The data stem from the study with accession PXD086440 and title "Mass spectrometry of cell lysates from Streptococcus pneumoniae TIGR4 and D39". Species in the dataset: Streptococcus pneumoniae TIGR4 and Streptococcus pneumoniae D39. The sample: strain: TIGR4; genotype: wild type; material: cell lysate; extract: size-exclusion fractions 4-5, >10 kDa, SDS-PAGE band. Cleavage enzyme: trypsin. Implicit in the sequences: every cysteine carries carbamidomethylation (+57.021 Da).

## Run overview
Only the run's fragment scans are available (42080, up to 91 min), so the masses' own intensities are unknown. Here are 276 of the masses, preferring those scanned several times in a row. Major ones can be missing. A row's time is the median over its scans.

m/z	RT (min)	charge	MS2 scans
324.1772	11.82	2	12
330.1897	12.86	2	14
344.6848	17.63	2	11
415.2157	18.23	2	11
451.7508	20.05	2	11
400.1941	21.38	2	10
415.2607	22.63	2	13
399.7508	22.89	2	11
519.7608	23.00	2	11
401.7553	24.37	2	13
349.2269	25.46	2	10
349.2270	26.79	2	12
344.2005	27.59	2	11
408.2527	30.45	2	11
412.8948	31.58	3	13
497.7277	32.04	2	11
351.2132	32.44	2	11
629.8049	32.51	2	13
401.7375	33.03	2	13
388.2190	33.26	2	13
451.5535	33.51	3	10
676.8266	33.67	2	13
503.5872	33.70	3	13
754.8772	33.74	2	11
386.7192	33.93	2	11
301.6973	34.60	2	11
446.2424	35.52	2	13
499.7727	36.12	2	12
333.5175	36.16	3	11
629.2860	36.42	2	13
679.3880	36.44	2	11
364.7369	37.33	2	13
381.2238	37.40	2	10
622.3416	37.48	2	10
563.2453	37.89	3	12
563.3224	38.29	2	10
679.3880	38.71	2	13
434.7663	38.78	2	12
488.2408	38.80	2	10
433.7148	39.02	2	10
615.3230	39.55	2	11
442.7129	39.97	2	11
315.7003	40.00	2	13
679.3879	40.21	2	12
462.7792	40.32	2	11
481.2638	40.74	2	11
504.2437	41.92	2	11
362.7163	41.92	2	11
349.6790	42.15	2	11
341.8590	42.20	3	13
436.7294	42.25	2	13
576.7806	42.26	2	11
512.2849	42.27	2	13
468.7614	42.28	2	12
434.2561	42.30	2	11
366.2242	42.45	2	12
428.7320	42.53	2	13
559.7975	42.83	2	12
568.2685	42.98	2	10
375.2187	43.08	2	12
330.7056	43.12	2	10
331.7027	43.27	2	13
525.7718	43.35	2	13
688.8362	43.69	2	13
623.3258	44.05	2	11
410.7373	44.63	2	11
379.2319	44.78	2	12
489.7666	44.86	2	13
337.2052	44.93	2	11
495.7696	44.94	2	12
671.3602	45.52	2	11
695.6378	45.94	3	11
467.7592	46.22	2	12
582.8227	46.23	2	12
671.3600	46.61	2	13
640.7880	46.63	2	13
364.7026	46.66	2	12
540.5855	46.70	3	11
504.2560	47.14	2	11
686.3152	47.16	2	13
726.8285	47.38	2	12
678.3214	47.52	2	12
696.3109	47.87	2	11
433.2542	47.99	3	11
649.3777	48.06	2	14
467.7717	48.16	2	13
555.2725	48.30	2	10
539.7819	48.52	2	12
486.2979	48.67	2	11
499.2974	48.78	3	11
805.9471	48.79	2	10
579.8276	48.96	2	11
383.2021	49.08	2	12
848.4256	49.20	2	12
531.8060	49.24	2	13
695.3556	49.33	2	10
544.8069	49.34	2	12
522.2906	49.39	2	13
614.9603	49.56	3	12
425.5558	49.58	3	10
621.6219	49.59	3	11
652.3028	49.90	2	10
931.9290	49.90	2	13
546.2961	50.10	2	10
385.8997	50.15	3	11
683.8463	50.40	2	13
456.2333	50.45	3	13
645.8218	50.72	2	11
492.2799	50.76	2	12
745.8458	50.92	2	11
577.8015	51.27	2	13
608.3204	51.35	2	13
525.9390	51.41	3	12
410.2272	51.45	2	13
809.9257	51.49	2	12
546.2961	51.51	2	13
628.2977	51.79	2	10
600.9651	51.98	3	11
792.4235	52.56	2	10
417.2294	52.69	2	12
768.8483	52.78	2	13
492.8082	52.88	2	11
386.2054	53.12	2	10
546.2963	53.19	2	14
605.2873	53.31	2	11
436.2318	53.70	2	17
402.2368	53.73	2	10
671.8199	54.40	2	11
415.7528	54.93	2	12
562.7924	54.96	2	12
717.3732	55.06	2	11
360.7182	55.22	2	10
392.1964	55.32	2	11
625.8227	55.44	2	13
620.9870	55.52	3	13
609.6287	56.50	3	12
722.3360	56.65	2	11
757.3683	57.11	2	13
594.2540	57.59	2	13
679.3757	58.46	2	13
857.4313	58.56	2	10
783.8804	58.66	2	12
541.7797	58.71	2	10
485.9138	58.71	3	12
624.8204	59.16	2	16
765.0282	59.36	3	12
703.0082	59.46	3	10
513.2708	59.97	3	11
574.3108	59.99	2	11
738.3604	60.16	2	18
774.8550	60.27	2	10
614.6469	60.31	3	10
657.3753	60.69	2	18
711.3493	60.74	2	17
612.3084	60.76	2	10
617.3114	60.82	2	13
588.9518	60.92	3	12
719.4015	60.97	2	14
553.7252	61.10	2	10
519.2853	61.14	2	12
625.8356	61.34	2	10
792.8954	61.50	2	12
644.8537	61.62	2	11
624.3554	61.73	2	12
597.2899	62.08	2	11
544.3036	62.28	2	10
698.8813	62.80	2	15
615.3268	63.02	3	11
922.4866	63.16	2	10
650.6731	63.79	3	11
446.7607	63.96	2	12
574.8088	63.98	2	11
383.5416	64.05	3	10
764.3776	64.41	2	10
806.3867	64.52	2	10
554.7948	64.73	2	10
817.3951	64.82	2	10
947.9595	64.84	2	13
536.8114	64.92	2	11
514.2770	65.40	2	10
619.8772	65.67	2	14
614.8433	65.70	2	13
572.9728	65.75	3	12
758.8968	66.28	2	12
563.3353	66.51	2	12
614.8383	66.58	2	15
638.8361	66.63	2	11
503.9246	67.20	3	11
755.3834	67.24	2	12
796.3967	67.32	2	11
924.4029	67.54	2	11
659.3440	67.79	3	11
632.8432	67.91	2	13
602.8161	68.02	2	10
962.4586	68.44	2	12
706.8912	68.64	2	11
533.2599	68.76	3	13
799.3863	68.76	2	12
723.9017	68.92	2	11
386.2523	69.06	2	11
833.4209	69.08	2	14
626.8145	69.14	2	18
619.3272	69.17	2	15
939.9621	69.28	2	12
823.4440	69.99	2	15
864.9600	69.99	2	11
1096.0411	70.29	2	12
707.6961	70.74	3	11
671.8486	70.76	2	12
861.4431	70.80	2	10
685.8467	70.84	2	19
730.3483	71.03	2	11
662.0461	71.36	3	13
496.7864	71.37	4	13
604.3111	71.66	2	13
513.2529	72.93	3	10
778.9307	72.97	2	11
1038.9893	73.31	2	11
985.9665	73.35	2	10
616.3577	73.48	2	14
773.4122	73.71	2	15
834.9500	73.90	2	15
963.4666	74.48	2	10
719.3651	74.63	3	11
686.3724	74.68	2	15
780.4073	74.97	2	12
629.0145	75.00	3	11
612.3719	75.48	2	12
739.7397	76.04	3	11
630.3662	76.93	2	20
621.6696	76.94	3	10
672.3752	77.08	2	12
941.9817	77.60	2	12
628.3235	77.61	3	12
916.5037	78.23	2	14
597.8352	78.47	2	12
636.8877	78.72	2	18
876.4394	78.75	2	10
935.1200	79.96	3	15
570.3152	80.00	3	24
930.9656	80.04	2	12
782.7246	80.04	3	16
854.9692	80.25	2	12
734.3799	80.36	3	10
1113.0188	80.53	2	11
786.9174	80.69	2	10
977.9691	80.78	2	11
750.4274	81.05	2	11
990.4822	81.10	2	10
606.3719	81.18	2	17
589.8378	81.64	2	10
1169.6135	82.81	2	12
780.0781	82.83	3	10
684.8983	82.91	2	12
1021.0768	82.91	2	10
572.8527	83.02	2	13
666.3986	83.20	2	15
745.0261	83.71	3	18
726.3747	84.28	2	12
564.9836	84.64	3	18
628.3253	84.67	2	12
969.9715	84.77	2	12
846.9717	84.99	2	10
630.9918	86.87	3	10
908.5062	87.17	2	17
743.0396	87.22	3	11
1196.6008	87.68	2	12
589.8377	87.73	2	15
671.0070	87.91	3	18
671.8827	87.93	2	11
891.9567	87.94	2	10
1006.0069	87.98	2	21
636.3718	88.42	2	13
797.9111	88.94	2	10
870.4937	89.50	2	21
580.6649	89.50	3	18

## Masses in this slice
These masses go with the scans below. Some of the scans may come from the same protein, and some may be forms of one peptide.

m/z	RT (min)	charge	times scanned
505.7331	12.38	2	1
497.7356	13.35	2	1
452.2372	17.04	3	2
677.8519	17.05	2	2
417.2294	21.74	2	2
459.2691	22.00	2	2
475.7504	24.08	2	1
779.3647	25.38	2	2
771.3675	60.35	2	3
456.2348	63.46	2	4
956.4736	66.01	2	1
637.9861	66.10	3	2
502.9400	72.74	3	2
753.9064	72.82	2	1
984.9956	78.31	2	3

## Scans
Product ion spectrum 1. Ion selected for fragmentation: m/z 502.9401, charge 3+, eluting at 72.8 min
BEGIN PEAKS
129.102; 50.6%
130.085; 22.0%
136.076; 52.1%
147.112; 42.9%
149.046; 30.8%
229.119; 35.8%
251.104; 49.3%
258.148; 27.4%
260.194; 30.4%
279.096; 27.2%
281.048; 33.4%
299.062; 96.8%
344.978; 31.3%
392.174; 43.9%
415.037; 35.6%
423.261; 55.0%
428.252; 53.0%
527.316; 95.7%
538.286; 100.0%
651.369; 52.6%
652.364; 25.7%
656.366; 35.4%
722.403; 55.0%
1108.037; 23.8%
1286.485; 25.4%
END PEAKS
Best hit: KEIGVEEAIDYLK (very high)
Source protein: Serine protease, subtilase family (SP_0641, A0A0H2UP55)
Fragment matches: 129.102 = y1-H2O | 130.085 = y1-NH3 | 136.076 = imm(Y) | 147.112 = y1 | 229.119 = internal VE | 251.104 = internal DY-CO | 258.148 = b2 | 260.194 = y2 | 279.096 = internal DY | 423.261 = y3 | 428.252 = b4 | 527.316 = b5 | 538.286 = y4 | 651.369 = y5 | 656.366 = b6 | 722.403 = y6

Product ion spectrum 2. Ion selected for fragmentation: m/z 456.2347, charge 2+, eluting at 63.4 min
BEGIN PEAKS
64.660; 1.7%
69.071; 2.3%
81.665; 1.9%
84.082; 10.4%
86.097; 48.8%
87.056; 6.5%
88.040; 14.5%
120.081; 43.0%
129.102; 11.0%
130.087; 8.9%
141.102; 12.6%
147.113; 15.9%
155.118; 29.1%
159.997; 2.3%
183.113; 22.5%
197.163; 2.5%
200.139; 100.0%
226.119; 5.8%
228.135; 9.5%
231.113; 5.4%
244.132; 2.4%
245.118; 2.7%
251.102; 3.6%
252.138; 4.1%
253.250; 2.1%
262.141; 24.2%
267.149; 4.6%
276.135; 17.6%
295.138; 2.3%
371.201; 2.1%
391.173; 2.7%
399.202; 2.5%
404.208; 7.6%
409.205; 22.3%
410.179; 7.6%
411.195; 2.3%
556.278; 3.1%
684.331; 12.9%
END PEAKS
Best hit: NIGAFFDK (very high)
Source protein: Serine protease, subtilase family (SP_0641, A0A0H2UP55)
Fragment matches: 84.082 = imm(K-NH3) | 86.097 = imm(L/I) | 87.056 = a1 | 88.040 = imm(D) | 120.081 = imm(F) | 129.102 = y1-H2O | 130.087 = y1-NH3 | 147.113 = y1 | 200.139 = a2 | 228.135 = b2 | 244.132 = y2-H2O | 245.118 = y2-NH3 | 262.141 = y2 | 267.149 = b3-H2O | 276.135 = internal GAF | 409.205 = y3 | 556.278 = y4 | 684.331 = y6

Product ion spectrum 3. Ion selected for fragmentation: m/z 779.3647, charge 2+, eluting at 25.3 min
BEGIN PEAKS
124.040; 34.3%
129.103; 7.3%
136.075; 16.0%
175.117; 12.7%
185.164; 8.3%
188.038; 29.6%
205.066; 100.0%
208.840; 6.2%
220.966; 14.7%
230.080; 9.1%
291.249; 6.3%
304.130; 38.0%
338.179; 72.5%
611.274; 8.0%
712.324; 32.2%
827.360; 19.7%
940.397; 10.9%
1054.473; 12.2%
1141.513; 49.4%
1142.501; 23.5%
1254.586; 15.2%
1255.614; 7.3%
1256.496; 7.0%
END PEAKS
Best hit: GM[+15.9949]VISNIDTGTDYR (very high)
Source protein: Serine protease, subtilase family (SP_0641, A0A0H2UP55)
Fragment matches: 136.075 = imm(Y) | 175.117 = y1 | 205.066 = b2 | 304.130 = b3 | 338.179 = y2 | 611.274 = y5 | 712.324 = y6 | 827.360 = y7 | 1054.473 = y9 | 1141.513 = y10 | 1254.586 = y11

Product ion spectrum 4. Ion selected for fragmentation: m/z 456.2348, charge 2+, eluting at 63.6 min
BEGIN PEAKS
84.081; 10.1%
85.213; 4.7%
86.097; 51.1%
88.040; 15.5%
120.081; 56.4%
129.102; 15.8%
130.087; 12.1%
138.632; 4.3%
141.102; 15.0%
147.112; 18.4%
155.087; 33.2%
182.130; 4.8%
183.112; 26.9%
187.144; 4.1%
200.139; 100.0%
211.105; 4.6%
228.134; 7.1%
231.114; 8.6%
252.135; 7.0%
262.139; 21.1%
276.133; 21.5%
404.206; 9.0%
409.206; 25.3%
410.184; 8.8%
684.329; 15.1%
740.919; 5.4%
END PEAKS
Same precursor as scan 2 and at about the same time. Shared peaks include scan 2's b2, y1, y2, y3 and y6.
Best hit: NIGAFFDK (high)
Source protein: Serine protease, subtilase family (SP_0641, A0A0H2UP55)
Fragment matches: 84.081 = imm(K-NH3) | 86.097 = imm(L/I) | 88.040 = imm(D) | 120.081 = imm(F) | 129.102 = y1-H2O | 130.087 = y1-NH3 | 147.112 = y1 | 200.139 = a2 | 211.105 = b2-NH3 | 228.134 = b2 | 262.139 = y2 | 276.133 = internal GAF | 409.206 = y3 | 684.329 = y6

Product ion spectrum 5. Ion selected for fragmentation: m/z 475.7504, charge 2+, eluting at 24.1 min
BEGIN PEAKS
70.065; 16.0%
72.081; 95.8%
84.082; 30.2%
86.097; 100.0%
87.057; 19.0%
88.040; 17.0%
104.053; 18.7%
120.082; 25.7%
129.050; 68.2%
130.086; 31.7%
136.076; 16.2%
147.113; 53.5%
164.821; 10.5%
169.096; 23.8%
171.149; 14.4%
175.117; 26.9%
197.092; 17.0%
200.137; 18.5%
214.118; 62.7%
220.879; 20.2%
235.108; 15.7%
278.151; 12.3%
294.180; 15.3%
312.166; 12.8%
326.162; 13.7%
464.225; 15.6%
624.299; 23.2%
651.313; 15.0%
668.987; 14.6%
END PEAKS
Best hit: VNIGGESFK (moderate)
Source protein: Serine protease, subtilase family (SP_0641, A0A0H2UP55), if the peptide is right
Fragment matches: 72.081 = imm(V) | 84.082 = imm(K-NH3) | 86.097 = imm(L/I) | 87.057 = imm(N) | 120.082 = imm(F) | 130.086 = y1-NH3 | 147.113 = y1 | 197.092 = b2-NH3 | 214.118 = b2 | 235.108 = internal SF | 294.180 = y2 | 624.299 = y6

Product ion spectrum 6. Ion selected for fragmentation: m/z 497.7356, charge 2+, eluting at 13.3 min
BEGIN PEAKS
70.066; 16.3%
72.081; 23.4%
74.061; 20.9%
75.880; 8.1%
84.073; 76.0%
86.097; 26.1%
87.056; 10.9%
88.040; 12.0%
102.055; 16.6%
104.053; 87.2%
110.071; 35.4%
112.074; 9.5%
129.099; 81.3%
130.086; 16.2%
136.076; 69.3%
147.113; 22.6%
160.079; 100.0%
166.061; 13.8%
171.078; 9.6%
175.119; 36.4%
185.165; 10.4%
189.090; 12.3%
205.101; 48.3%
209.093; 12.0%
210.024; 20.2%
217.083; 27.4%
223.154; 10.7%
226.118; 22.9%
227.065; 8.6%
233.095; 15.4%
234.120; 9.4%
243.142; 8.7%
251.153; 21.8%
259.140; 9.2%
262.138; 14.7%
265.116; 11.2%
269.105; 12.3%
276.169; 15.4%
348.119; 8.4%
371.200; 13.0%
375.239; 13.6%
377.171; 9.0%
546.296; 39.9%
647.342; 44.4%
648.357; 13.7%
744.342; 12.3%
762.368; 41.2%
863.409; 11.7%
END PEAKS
Best hit: MTDTGNVTR (very high)
Source protein: Serine protease, subtilase family (SP_0641, A0A0H2UP55)
Fragment matches: 72.081 = imm(V) | 74.061 = imm(T) | 87.056 = imm(N) | 88.040 = imm(D) | 104.053 = imm(M) | 175.119 = y1 | 205.101 = a2 | 233.095 = b2 | 259.140 = y2-NH3 | 276.169 = y2 | 348.119 = b3 | 375.239 = y3 | 546.296 = y5 | 647.342 = y6 | 762.368 = y7 | 863.409 = y8

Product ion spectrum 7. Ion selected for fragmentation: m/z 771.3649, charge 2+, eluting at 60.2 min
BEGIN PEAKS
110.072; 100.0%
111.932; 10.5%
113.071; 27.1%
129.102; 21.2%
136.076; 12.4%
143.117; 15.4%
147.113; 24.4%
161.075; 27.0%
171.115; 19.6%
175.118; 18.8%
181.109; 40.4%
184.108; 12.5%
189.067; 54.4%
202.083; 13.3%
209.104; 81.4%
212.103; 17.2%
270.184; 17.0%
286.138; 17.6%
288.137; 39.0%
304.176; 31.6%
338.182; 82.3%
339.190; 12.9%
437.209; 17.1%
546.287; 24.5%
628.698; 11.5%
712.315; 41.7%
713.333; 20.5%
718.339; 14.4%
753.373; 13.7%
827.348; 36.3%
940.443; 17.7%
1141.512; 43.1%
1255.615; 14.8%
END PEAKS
Against scan 3, this peptide measures about 16.00 Da lighter. The peaks in common include scan 3's y1, y2, y6, y7 and y10. Shifted by that mass: scan 3's b2 to 189.067, b3 to 288.137.
Best hit: GMVISNIDTGTDYR (very high)
Source protein: Serine protease, subtilase family (SP_0641, A0A0H2UP55)
Fragment matches: 136.076 = imm(Y) | 161.075 = a2 | 175.118 = y1 | 189.067 = b2 | 288.137 = b3 | 338.182 = y2 | 712.315 = y6 | 827.348 = y7 | 940.443 = y8 | 1141.512 = y10

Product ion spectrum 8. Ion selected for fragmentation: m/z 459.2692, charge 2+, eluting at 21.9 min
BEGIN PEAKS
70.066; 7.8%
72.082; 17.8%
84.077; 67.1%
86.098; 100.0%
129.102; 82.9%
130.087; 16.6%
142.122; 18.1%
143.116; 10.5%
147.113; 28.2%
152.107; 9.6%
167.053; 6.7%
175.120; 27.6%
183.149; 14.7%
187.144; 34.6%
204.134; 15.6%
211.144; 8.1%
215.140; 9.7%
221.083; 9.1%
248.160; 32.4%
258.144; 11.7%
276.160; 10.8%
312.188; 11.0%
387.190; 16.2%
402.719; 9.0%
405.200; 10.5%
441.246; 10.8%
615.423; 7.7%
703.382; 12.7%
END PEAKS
Best hit: KATVIEEK (moderate); LTGIKEEK (very low)
Another sequence also explains some of the peaks.
Source protein: a variant or close relative of Serine protease, subtilase family (SP_0641, A0A0H2UP55), if the peptide is right
Fragment matches, taking the likeliest candidate: 72.082 = imm(V) | 86.098 = imm(L/I) | 129.102 = y1-H2O | 130.087 = y1-NH3 | 147.113 = y1 | 258.144 = y2-H2O | 276.160 = y2 | 387.190 = y3-H2O | 405.200 = y3

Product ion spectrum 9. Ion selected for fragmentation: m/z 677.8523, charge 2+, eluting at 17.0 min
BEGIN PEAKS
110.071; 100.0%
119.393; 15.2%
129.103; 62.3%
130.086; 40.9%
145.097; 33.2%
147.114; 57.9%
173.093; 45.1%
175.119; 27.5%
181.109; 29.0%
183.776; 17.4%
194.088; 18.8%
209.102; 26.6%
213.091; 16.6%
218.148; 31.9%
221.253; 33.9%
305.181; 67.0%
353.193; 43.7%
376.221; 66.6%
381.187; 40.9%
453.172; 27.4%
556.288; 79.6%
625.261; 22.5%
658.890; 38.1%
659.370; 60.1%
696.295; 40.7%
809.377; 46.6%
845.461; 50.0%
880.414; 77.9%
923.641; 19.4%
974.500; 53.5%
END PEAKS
Best hit: TAAHEDAIAVASAK (very high)
Source protein: Serine protease, subtilase family (SP_0641, A0A0H2UP55)
Fragment matches: 110.071 = imm(H) | 129.103 = y1-H2O | 130.086 = y1-NH3 | 145.097 = a2 | 147.114 = y1 | 173.093 = b2 | 181.109 = internal AH-CO | 209.102 = internal AH | 218.148 = y2 | 305.181 = y3 | 353.193 = a4 | 376.221 = y4 | 381.187 = b4 | 453.172 = internal AHED | 556.288 = y11²⁺ | 625.261 = b6 | 696.295 = b7 | 809.377 = b8 | 845.461 = y9 | 880.414 = b9 | 974.500 = y10

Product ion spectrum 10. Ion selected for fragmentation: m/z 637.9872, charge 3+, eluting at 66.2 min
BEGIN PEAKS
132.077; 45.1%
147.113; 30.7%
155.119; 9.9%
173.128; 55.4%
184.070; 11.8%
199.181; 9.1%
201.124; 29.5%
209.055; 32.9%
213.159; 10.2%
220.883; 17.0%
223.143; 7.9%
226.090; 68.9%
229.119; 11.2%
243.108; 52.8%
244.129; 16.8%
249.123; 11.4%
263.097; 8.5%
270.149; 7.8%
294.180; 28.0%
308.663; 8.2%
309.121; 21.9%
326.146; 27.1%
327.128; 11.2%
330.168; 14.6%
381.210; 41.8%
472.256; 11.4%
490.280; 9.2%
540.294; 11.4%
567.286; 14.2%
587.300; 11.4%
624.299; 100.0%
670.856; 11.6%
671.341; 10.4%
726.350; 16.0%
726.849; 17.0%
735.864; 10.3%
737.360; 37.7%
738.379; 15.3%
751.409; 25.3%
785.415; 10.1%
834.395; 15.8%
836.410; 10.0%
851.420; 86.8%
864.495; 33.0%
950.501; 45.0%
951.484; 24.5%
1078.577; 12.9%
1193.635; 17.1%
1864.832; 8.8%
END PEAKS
Best hit: NQTVEFDKVNIGGESFK (very high)
Source protein: Serine protease, subtilase family (SP_0641, A0A0H2UP55)
Fragment matches: 147.113 = y1 | 173.128 = internal TV-CO | 201.124 = internal TV | 229.119 = internal VE | 243.108 = b2 | 244.129 = internal DK | 294.180 = y2 | 326.146 = b3-H2O | 327.128 = b3-NH3 | 330.168 = internal TVE | 381.210 = y3 | 567.286 = y5 | 624.299 = y6 | 670.856 = y12²⁺ | 726.350 = y13-H2O²⁺ | 726.849 = y13-NH3²⁺ | 834.395 = y8-NH3 | 851.420 = y8 | 950.501 = y9 | 1078.577 = y10 | 1193.635 = y11

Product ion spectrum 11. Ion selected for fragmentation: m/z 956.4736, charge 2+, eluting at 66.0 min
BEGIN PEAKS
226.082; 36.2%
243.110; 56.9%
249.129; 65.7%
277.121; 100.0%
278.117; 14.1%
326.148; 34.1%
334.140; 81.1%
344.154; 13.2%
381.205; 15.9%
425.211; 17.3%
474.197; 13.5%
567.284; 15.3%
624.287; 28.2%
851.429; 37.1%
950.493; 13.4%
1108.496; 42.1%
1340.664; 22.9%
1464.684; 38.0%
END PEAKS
The same neutral mass as scan 10, in a different charge state and at about the same time. Shared peaks include that scan's b2, y5, y6, y8 and y9.
Best hit: NQTVEFDKVNIGGESFK (high)
Source protein: Serine protease, subtilase family (SP_0641, A0A0H2UP55)
Fragment matches: 226.082 = b2-NH3 | 243.110 = b2 | 277.121 = internal EF | 326.148 = b3-H2O | 344.154 = b3 | 425.211 = b4-H2O | 567.284 = y5 | 624.287 = y6 | 851.429 = y8 | 950.493 = y9 | 1340.664 = y12

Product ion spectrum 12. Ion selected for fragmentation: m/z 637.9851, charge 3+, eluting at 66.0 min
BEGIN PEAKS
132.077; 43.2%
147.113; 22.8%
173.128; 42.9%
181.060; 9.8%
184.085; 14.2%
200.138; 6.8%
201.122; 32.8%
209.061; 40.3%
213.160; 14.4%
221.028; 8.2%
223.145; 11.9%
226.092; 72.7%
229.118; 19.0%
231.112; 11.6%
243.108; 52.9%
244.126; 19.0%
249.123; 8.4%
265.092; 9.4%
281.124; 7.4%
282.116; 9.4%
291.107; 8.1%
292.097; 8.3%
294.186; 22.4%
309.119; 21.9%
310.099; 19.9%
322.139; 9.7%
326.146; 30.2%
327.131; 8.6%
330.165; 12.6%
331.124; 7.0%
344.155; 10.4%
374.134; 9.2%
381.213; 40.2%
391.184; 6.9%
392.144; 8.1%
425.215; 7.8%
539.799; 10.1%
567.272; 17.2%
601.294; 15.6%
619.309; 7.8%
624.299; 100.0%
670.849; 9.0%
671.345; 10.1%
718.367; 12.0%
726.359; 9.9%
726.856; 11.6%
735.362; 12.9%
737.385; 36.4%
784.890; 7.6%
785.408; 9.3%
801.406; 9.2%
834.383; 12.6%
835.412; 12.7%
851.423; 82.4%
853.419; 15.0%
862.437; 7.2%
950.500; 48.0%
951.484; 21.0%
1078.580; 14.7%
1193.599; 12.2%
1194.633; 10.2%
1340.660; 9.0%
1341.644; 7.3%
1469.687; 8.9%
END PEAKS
The same neutral mass as scan 11, at another charge and at about the same time. Shared peaks include scan 11's b2, b3, y5, y6, y8, y9 and y12.
Best hit: NQTVEFDKVNIGGESFK (very high)
Source protein: Serine protease, subtilase family (SP_0641, A0A0H2UP55)
Fragment matches: 147.113 = y1 | 173.128 = internal TV-CO | 201.122 = internal TV | 229.118 = internal VE | 243.108 = b2 | 294.186 = y2 | 326.146 = b3-H2O | 327.131 = b3-NH3 | 330.165 = internal TVE | 331.124 = internal GGES | 344.155 = b3 | 374.134 = internal EFD-H2O | 381.213 = y3 | 392.144 = internal EFD | 425.215 = b4-H2O | 539.799 = y10²⁺ | 567.272 = y5 | 624.299 = y6 | 670.849 = y12²⁺ | 671.345 = y12²⁺+i | 726.359 = y13-H2O²⁺ | 726.856 = y13-NH3²⁺ | 735.362 = y13²⁺ | 737.385 = y7 | 784.890 = y14²⁺ | 834.383 = y8-NH3 | 835.412 = y15²⁺ | 851.423 = y8 | 950.500 = y9 | 1078.580 = y10 | 1193.599 = y11 | 1340.660 = y12

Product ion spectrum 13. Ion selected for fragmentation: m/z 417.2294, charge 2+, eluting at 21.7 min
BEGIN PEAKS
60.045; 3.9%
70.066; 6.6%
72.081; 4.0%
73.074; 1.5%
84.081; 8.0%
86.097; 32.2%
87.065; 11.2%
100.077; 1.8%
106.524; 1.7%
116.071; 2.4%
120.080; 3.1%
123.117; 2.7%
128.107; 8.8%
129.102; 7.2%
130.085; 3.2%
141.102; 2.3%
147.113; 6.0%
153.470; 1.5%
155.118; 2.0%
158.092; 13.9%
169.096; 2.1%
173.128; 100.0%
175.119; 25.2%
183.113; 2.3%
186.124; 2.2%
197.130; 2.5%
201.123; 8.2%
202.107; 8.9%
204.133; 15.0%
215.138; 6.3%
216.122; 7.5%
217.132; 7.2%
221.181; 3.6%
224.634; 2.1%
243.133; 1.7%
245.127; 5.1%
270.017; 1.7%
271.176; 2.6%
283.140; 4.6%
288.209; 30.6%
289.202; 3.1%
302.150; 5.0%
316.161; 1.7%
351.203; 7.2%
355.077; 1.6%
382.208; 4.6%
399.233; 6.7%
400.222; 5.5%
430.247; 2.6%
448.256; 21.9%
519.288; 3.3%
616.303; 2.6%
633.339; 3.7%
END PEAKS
Best hit: SINAPFGK (very high)
Source protein: Serine protease, subtilase family (SP_0641, A0A0H2UP55)
Fragment matches: 60.045 = a1 | 70.066 = imm(P) | 84.081 = imm(K-NH3) | 86.097 = imm(L/I) | 120.080 = imm(F) | 129.102 = y1-H2O | 130.085 = y1-NH3 | 141.102 = internal AP-CO | 147.113 = y1 | 169.096 = internal AP | 173.128 = a2 | 183.113 = b2-H2O | 186.124 = y2-H2O | 201.123 = b2 | 204.133 = y2 | 217.132 = internal PF-CO | 224.634 = y4²⁺ | 245.127 = internal PF | 283.140 = internal NAP | 302.150 = internal PFG | 351.203 = y3 | 430.247 = y4-H2O | 448.256 = y4 | 519.288 = y5 | 616.303 = y6-NH3 | 633.339 = y6

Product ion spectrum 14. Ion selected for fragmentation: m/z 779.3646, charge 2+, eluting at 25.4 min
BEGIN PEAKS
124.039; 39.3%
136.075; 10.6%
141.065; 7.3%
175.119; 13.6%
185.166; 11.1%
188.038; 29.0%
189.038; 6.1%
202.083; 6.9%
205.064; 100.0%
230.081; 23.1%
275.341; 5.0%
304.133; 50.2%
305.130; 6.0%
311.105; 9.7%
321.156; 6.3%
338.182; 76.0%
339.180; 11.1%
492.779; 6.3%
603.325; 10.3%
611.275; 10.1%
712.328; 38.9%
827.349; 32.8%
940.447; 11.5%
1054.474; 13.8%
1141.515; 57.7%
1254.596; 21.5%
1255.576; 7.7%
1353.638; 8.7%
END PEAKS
Same precursor as scan 3 and at about the same time. Shared peaks include scan 3's y1, y2, y5, y6, y7, y9, y10 and y11.
Best hit: GM[+15.9949]VISNIDTGTDYR (very high)
Source protein: Serine protease, subtilase family (SP_0641, A0A0H2UP55)
Fragment matches: 136.075 = imm(Y) | 141.065 = b2-CH4SO | 175.119 = y1 | 202.083 = internal SN | 205.064 = b2 | 304.133 = b3 | 321.156 = y2-NH3 | 338.182 = y2 | 611.275 = y5 | 712.328 = y6 | 827.349 = y7 | 940.447 = y8 | 1054.474 = y9 | 1141.515 = y10 | 1254.596 = y11

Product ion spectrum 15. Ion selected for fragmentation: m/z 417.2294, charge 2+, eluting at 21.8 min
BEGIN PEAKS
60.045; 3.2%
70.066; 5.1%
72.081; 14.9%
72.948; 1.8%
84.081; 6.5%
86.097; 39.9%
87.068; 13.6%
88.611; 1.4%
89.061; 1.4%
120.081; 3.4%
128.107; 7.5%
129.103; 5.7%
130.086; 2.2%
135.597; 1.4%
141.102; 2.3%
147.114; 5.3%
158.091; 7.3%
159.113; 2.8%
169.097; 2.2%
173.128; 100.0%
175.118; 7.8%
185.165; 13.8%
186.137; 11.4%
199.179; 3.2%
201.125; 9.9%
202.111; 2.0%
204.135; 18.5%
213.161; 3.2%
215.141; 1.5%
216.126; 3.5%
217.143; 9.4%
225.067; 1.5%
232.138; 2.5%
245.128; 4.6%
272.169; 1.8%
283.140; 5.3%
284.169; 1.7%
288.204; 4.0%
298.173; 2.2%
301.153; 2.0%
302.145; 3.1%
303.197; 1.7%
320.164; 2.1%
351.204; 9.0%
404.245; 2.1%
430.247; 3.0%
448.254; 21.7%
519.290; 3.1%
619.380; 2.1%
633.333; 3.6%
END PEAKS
Same precursor as scan 13 and at about the same time. Shared peaks include that scan's b2, y1, y2, y3, y4, y5 and y6.
Best hit: SINAPFGK (very high)
Source protein: Serine protease, subtilase family (SP_0641, A0A0H2UP55)
Fragment matches: 60.045 = a1 | 70.066 = imm(P) | 84.081 = imm(K-NH3) | 86.097 = imm(L/I) | 120.081 = imm(F) | 129.103 = y1-H2O | 130.086 = y1-NH3 | 141.102 = internal AP-CO | 147.114 = y1 | 169.097 = internal AP | 173.128 = a2 | 201.125 = b2 | 204.135 = y2 | 245.128 = internal PF | 283.140 = internal NAP | 351.204 = y3 | 430.247 = y4-H2O | 448.254 = y4 | 519.290 = y5 | 633.333 = y6

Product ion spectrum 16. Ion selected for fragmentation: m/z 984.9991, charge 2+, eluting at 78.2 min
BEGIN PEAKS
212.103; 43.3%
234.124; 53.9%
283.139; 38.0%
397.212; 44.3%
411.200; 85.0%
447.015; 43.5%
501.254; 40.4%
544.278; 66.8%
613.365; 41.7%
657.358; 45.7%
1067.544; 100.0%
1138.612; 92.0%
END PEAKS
Best hit: NFNGIDGIAPNAQIFSYK (low)
Source protein: Serine protease, subtilase family (SP_0641, A0A0H2UP55), if the peptide is right
Fragment matches: 212.103 = internal PN | 234.124 = a2 | 283.139 = internal APN | 397.212 = y3 | 411.200 = internal PNAQ | 544.278 = y4 | 657.358 = y5 | 1067.544 = y9

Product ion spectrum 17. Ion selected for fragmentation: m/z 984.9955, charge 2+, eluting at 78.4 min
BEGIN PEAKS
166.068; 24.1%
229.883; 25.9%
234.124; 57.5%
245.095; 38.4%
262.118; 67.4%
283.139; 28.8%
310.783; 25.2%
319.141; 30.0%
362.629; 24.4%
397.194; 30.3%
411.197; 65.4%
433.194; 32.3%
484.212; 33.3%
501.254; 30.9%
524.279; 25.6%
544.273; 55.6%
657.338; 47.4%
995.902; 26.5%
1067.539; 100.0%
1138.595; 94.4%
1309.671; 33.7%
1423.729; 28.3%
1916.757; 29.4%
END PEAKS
Best hit: NFNGIDGIAPNAQIFSYK (high)
Source protein: Serine protease, subtilase family (SP_0641, A0A0H2UP55)
Fragment matches: 234.124 = a2 | 245.095 = b2-NH3 | 262.118 = b2 | 283.139 = internal APN | 319.141 = internal FNG | 411.197 = internal PNAQ | 524.279 = internal PNAQI | 544.273 = y4 | 1067.539 = y9 | 1138.595 = y10 | 1423.729 = y13

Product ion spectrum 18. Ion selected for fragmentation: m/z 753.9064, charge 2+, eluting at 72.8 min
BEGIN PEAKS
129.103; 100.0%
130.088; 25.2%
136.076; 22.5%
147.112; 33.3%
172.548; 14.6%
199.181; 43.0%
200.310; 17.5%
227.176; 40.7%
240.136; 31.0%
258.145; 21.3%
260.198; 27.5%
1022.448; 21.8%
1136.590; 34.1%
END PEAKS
Same neutral mass as scan 1, at another charge and at about the same time. Shared peaks include scan 1's b2, y1 and y2.
Best hit: KEIGVEEAIDYLK (high)
Source protein: Serine protease, subtilase family (SP_0641, A0A0H2UP55)
Fragment matches: 129.103 = y1-H2O | 130.088 = y1-NH3 | 136.076 = imm(Y) | 147.112 = y1 | 240.136 = b2-H2O | 258.145 = b2 | 260.198 = y2 | 1136.590 = y10

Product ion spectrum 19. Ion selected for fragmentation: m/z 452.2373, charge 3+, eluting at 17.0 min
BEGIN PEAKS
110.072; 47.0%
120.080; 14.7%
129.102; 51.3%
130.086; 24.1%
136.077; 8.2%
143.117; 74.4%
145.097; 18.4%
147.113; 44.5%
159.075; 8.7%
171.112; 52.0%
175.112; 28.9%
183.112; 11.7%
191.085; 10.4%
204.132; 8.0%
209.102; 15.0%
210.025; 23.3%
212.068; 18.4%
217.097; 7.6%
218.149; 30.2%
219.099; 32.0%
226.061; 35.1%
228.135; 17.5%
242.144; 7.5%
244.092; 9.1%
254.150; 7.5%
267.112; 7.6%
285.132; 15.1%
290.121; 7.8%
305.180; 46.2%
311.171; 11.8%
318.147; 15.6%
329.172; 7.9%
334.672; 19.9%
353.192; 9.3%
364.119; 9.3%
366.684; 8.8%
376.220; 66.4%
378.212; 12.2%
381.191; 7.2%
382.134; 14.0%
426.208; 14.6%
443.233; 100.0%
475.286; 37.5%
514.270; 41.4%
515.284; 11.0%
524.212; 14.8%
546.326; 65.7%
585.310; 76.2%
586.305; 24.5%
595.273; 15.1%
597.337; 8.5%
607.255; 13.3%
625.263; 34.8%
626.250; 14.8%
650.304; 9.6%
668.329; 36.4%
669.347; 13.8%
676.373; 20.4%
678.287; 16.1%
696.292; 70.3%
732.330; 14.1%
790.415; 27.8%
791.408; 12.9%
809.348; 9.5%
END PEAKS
The same neutral mass as scan 9, at another charge and at about the same time. Shared peaks include scan 9's b4, b6, b7, y1, y2, y3 and y4.
Best hit: TAAHEDAIAVASAK (very high)
Source protein: Serine protease, subtilase family (SP_0641, A0A0H2UP55)
Fragment matches: 110.072 = imm(H) | 129.102 = y1-H2O | 130.086 = y1-NH3 | 145.097 = a2 | 147.113 = y1 | 218.149 = y2 | 305.180 = y3 | 353.192 = a4 | 376.220 = y4 | 381.191 = b4 | 382.134 = internal HED | 475.286 = y5 | 546.326 = y6 | 607.255 = b6-H2O | 625.263 = b6 | 678.287 = b7-H2O | 696.292 = b7
Another precursor seems to contribute: GLM[+15.9949]AAPNGR/2 at m/z 451.73, with 171.112 = b2 | 318.147 = b3 | 443.233 = y4 | 514.270 = y5 | 585.310 = y6

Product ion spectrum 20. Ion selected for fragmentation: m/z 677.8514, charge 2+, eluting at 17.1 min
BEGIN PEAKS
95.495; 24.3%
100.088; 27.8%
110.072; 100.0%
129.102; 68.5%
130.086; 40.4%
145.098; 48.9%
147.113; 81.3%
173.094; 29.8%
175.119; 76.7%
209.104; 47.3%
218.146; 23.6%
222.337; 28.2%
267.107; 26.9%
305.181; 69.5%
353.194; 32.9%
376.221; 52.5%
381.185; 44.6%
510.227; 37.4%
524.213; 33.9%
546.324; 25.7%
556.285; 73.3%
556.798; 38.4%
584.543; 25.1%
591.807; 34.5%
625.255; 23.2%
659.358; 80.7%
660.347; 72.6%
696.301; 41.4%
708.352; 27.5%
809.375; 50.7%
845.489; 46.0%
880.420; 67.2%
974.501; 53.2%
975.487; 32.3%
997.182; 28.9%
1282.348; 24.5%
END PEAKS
The same precursor as scan 9 and at about the same time. The peaks in common include that scan's b8, b9, y1, y2, y3, y4, y10 and y11²⁺.
Best hit: TAAHEDAIAVASAK (very high)
Source protein: Serine protease, subtilase family (SP_0641, A0A0H2UP55)
Fragment matches: 110.072 = imm(H) | 129.102 = y1-H2O | 130.086 = y1-NH3 | 145.098 = a2 | 147.113 = y1 | 173.094 = b2 | 209.104 = internal AH | 218.146 = y2 | 267.107 = internal HE | 305.181 = y3 | 353.194 = a4 | 376.221 = y4 | 381.185 = b4 | 510.227 = b5 | 546.324 = y6 | 556.285 = y11²⁺ | 591.807 = y12²⁺ | 625.255 = b6 | 696.301 = b7 | 809.375 = b8 | 845.489 = y9 | 880.420 = b9 | 974.501 = y10

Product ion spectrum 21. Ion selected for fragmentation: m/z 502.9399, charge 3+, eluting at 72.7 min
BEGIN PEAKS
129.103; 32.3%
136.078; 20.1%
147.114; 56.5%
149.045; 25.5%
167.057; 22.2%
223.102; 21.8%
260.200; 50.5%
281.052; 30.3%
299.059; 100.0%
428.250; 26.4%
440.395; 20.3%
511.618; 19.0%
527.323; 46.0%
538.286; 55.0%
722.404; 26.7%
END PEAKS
The same precursor as scan 1 and at about the same time. The peaks in common include that scan's b4, b5, y1, y2, y4 and y6.
Best hit: KEIGVEEAIDYLK (very high)
Source protein: Serine protease, subtilase family (SP_0641, A0A0H2UP55)
Fragment matches: 129.103 = y1-H2O | 136.078 = imm(Y) | 147.114 = y1 | 260.200 = y2 | 428.250 = b4 | 527.323 = b5 | 538.286 = y4 | 722.404 = y6

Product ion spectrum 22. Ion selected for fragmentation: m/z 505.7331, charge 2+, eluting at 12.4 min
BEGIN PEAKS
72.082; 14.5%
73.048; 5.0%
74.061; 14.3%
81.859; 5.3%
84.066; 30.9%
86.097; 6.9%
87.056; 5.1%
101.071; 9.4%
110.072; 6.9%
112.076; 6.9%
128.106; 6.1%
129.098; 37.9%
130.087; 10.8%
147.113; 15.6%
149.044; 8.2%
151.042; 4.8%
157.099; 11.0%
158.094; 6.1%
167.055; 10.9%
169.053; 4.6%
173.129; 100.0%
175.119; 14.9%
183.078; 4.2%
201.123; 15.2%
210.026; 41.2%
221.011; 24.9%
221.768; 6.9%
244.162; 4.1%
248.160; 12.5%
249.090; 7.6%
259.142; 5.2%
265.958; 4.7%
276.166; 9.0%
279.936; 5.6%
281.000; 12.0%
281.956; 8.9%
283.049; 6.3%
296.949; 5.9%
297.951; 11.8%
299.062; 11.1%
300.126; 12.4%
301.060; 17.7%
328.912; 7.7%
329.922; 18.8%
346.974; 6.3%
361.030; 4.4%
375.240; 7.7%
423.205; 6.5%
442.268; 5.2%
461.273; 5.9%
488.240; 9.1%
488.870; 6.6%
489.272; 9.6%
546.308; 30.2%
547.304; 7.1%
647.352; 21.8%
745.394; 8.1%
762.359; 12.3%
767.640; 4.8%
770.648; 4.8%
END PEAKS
Relative to scan 6, the neutral mass is about 16.00 Da heavier. Shared peaks include scan 6's y1, y2, y3, y5, y6 and y7. Shifted by that mass: scan 6's b2 to 249.090.
Best hit: M[+15.9949]TDTGNVTR (very high)
Source protein: Serine protease, subtilase family (SP_0641, A0A0H2UP55)
Fragment matches: 72.082 = imm(V) | 74.061 = imm(T) | 87.056 = imm(N) | 158.094 = y1-NH3 | 175.119 = y1 | 249.090 = b2 | 259.142 = y2-NH3 | 276.166 = y2 | 375.240 = y3 | 423.205 = y8-H2O²⁺ | 489.272 = y4 | 546.308 = y5 | 647.352 = y6 | 762.359 = y7

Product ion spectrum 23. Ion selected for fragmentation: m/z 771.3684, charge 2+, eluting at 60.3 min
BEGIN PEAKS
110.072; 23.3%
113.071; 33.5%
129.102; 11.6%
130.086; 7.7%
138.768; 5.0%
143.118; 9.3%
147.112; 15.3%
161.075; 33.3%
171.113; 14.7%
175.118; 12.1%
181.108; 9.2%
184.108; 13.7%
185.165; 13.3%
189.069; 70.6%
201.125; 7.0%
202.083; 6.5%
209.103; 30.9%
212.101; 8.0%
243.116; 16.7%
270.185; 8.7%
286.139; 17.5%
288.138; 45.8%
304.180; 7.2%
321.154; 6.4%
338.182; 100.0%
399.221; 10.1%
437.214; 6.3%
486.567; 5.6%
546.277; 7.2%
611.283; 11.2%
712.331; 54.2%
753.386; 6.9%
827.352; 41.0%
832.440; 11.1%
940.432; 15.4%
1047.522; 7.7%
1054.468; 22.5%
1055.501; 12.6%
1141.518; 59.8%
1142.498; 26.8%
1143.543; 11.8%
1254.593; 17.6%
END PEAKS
The same precursor as scan 7 and at about the same time. Recurring here: that scan's b2, b3, y1, y2, y6, y7, y8 and y10.
Best hit: GMVISNIDTGTDYR (very high)
Source protein: Serine protease, subtilase family (SP_0641, A0A0H2UP55)
Fragment matches: 161.075 = a2 | 175.118 = y1 | 189.069 = b2 | 201.125 = internal IS | 202.083 = internal SN | 288.138 = b3 | 321.154 = y2-NH3 | 338.182 = y2 | 611.283 = y5 | 712.331 = y6 | 827.352 = y7 | 940.432 = y8 | 1054.468 = y9 | 1141.518 = y10 | 1254.593 = y11

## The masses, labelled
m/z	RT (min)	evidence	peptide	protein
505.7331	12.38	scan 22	M[+15.9949]TDTGNVTR	Serine protease, subtilase family (A0A0H2UP55)
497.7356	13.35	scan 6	MTDTGNVTR	Serine protease, subtilase family (A0A0H2UP55)
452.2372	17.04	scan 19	TAAHEDAIAVASAK	Serine protease, subtilase family (A0A0H2UP55)
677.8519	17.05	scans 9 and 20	TAAHEDAIAVASAK	Serine protease, subtilase family (A0A0H2UP55)
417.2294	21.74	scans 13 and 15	SINAPFGK	Serine protease, subtilase family (A0A0H2UP55)
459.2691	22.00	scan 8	KATVIEEK (uncertain)	a variant or close relative of Serine protease, subtilase family (A0A0H2UP55), if the peptide is right
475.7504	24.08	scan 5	VNIGGESFK (uncertain)	Serine protease, subtilase family (A0A0H2UP55), if the peptide is right
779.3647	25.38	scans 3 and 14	GM[+15.9949]VISNIDTGTDYR	Serine protease, subtilase family (A0A0H2UP55)
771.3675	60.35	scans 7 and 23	GMVISNIDTGTDYR	Serine protease, subtilase family (A0A0H2UP55)
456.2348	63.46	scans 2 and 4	NIGAFFDK	Serine protease, subtilase family (A0A0H2UP55)
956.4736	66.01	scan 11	NQTVEFDKVNIGGESFK	Serine protease, subtilase family (A0A0H2UP55)
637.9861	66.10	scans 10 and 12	NQTVEFDKVNIGGESFK	Serine protease, subtilase family (A0A0H2UP55)
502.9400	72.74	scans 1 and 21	KEIGVEEAIDYLK	Serine protease, subtilase family (A0A0H2UP55)
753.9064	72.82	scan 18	KEIGVEEAIDYLK	Serine protease, subtilase family (A0A0H2UP55)
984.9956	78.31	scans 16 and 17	NFNGIDGIAPNAQIFSYK	Serine protease, subtilase family (A0A0H2UP55)

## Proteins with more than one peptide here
- Scans 1, 2, 3, 4, 6, 7, 9, 10, 11, 12, 13, 14, 15, 17, 18, 19, 20, 21, 22 and 23: 8 peptides of Serine protease, subtilase family (SP_0641, A0A0H2UP55). These scans cover residues 199-219, 225-238, 318-335, 421-460 and 463-470 of its 2140 residues. Scans 5, 8 and 16 may belong here too.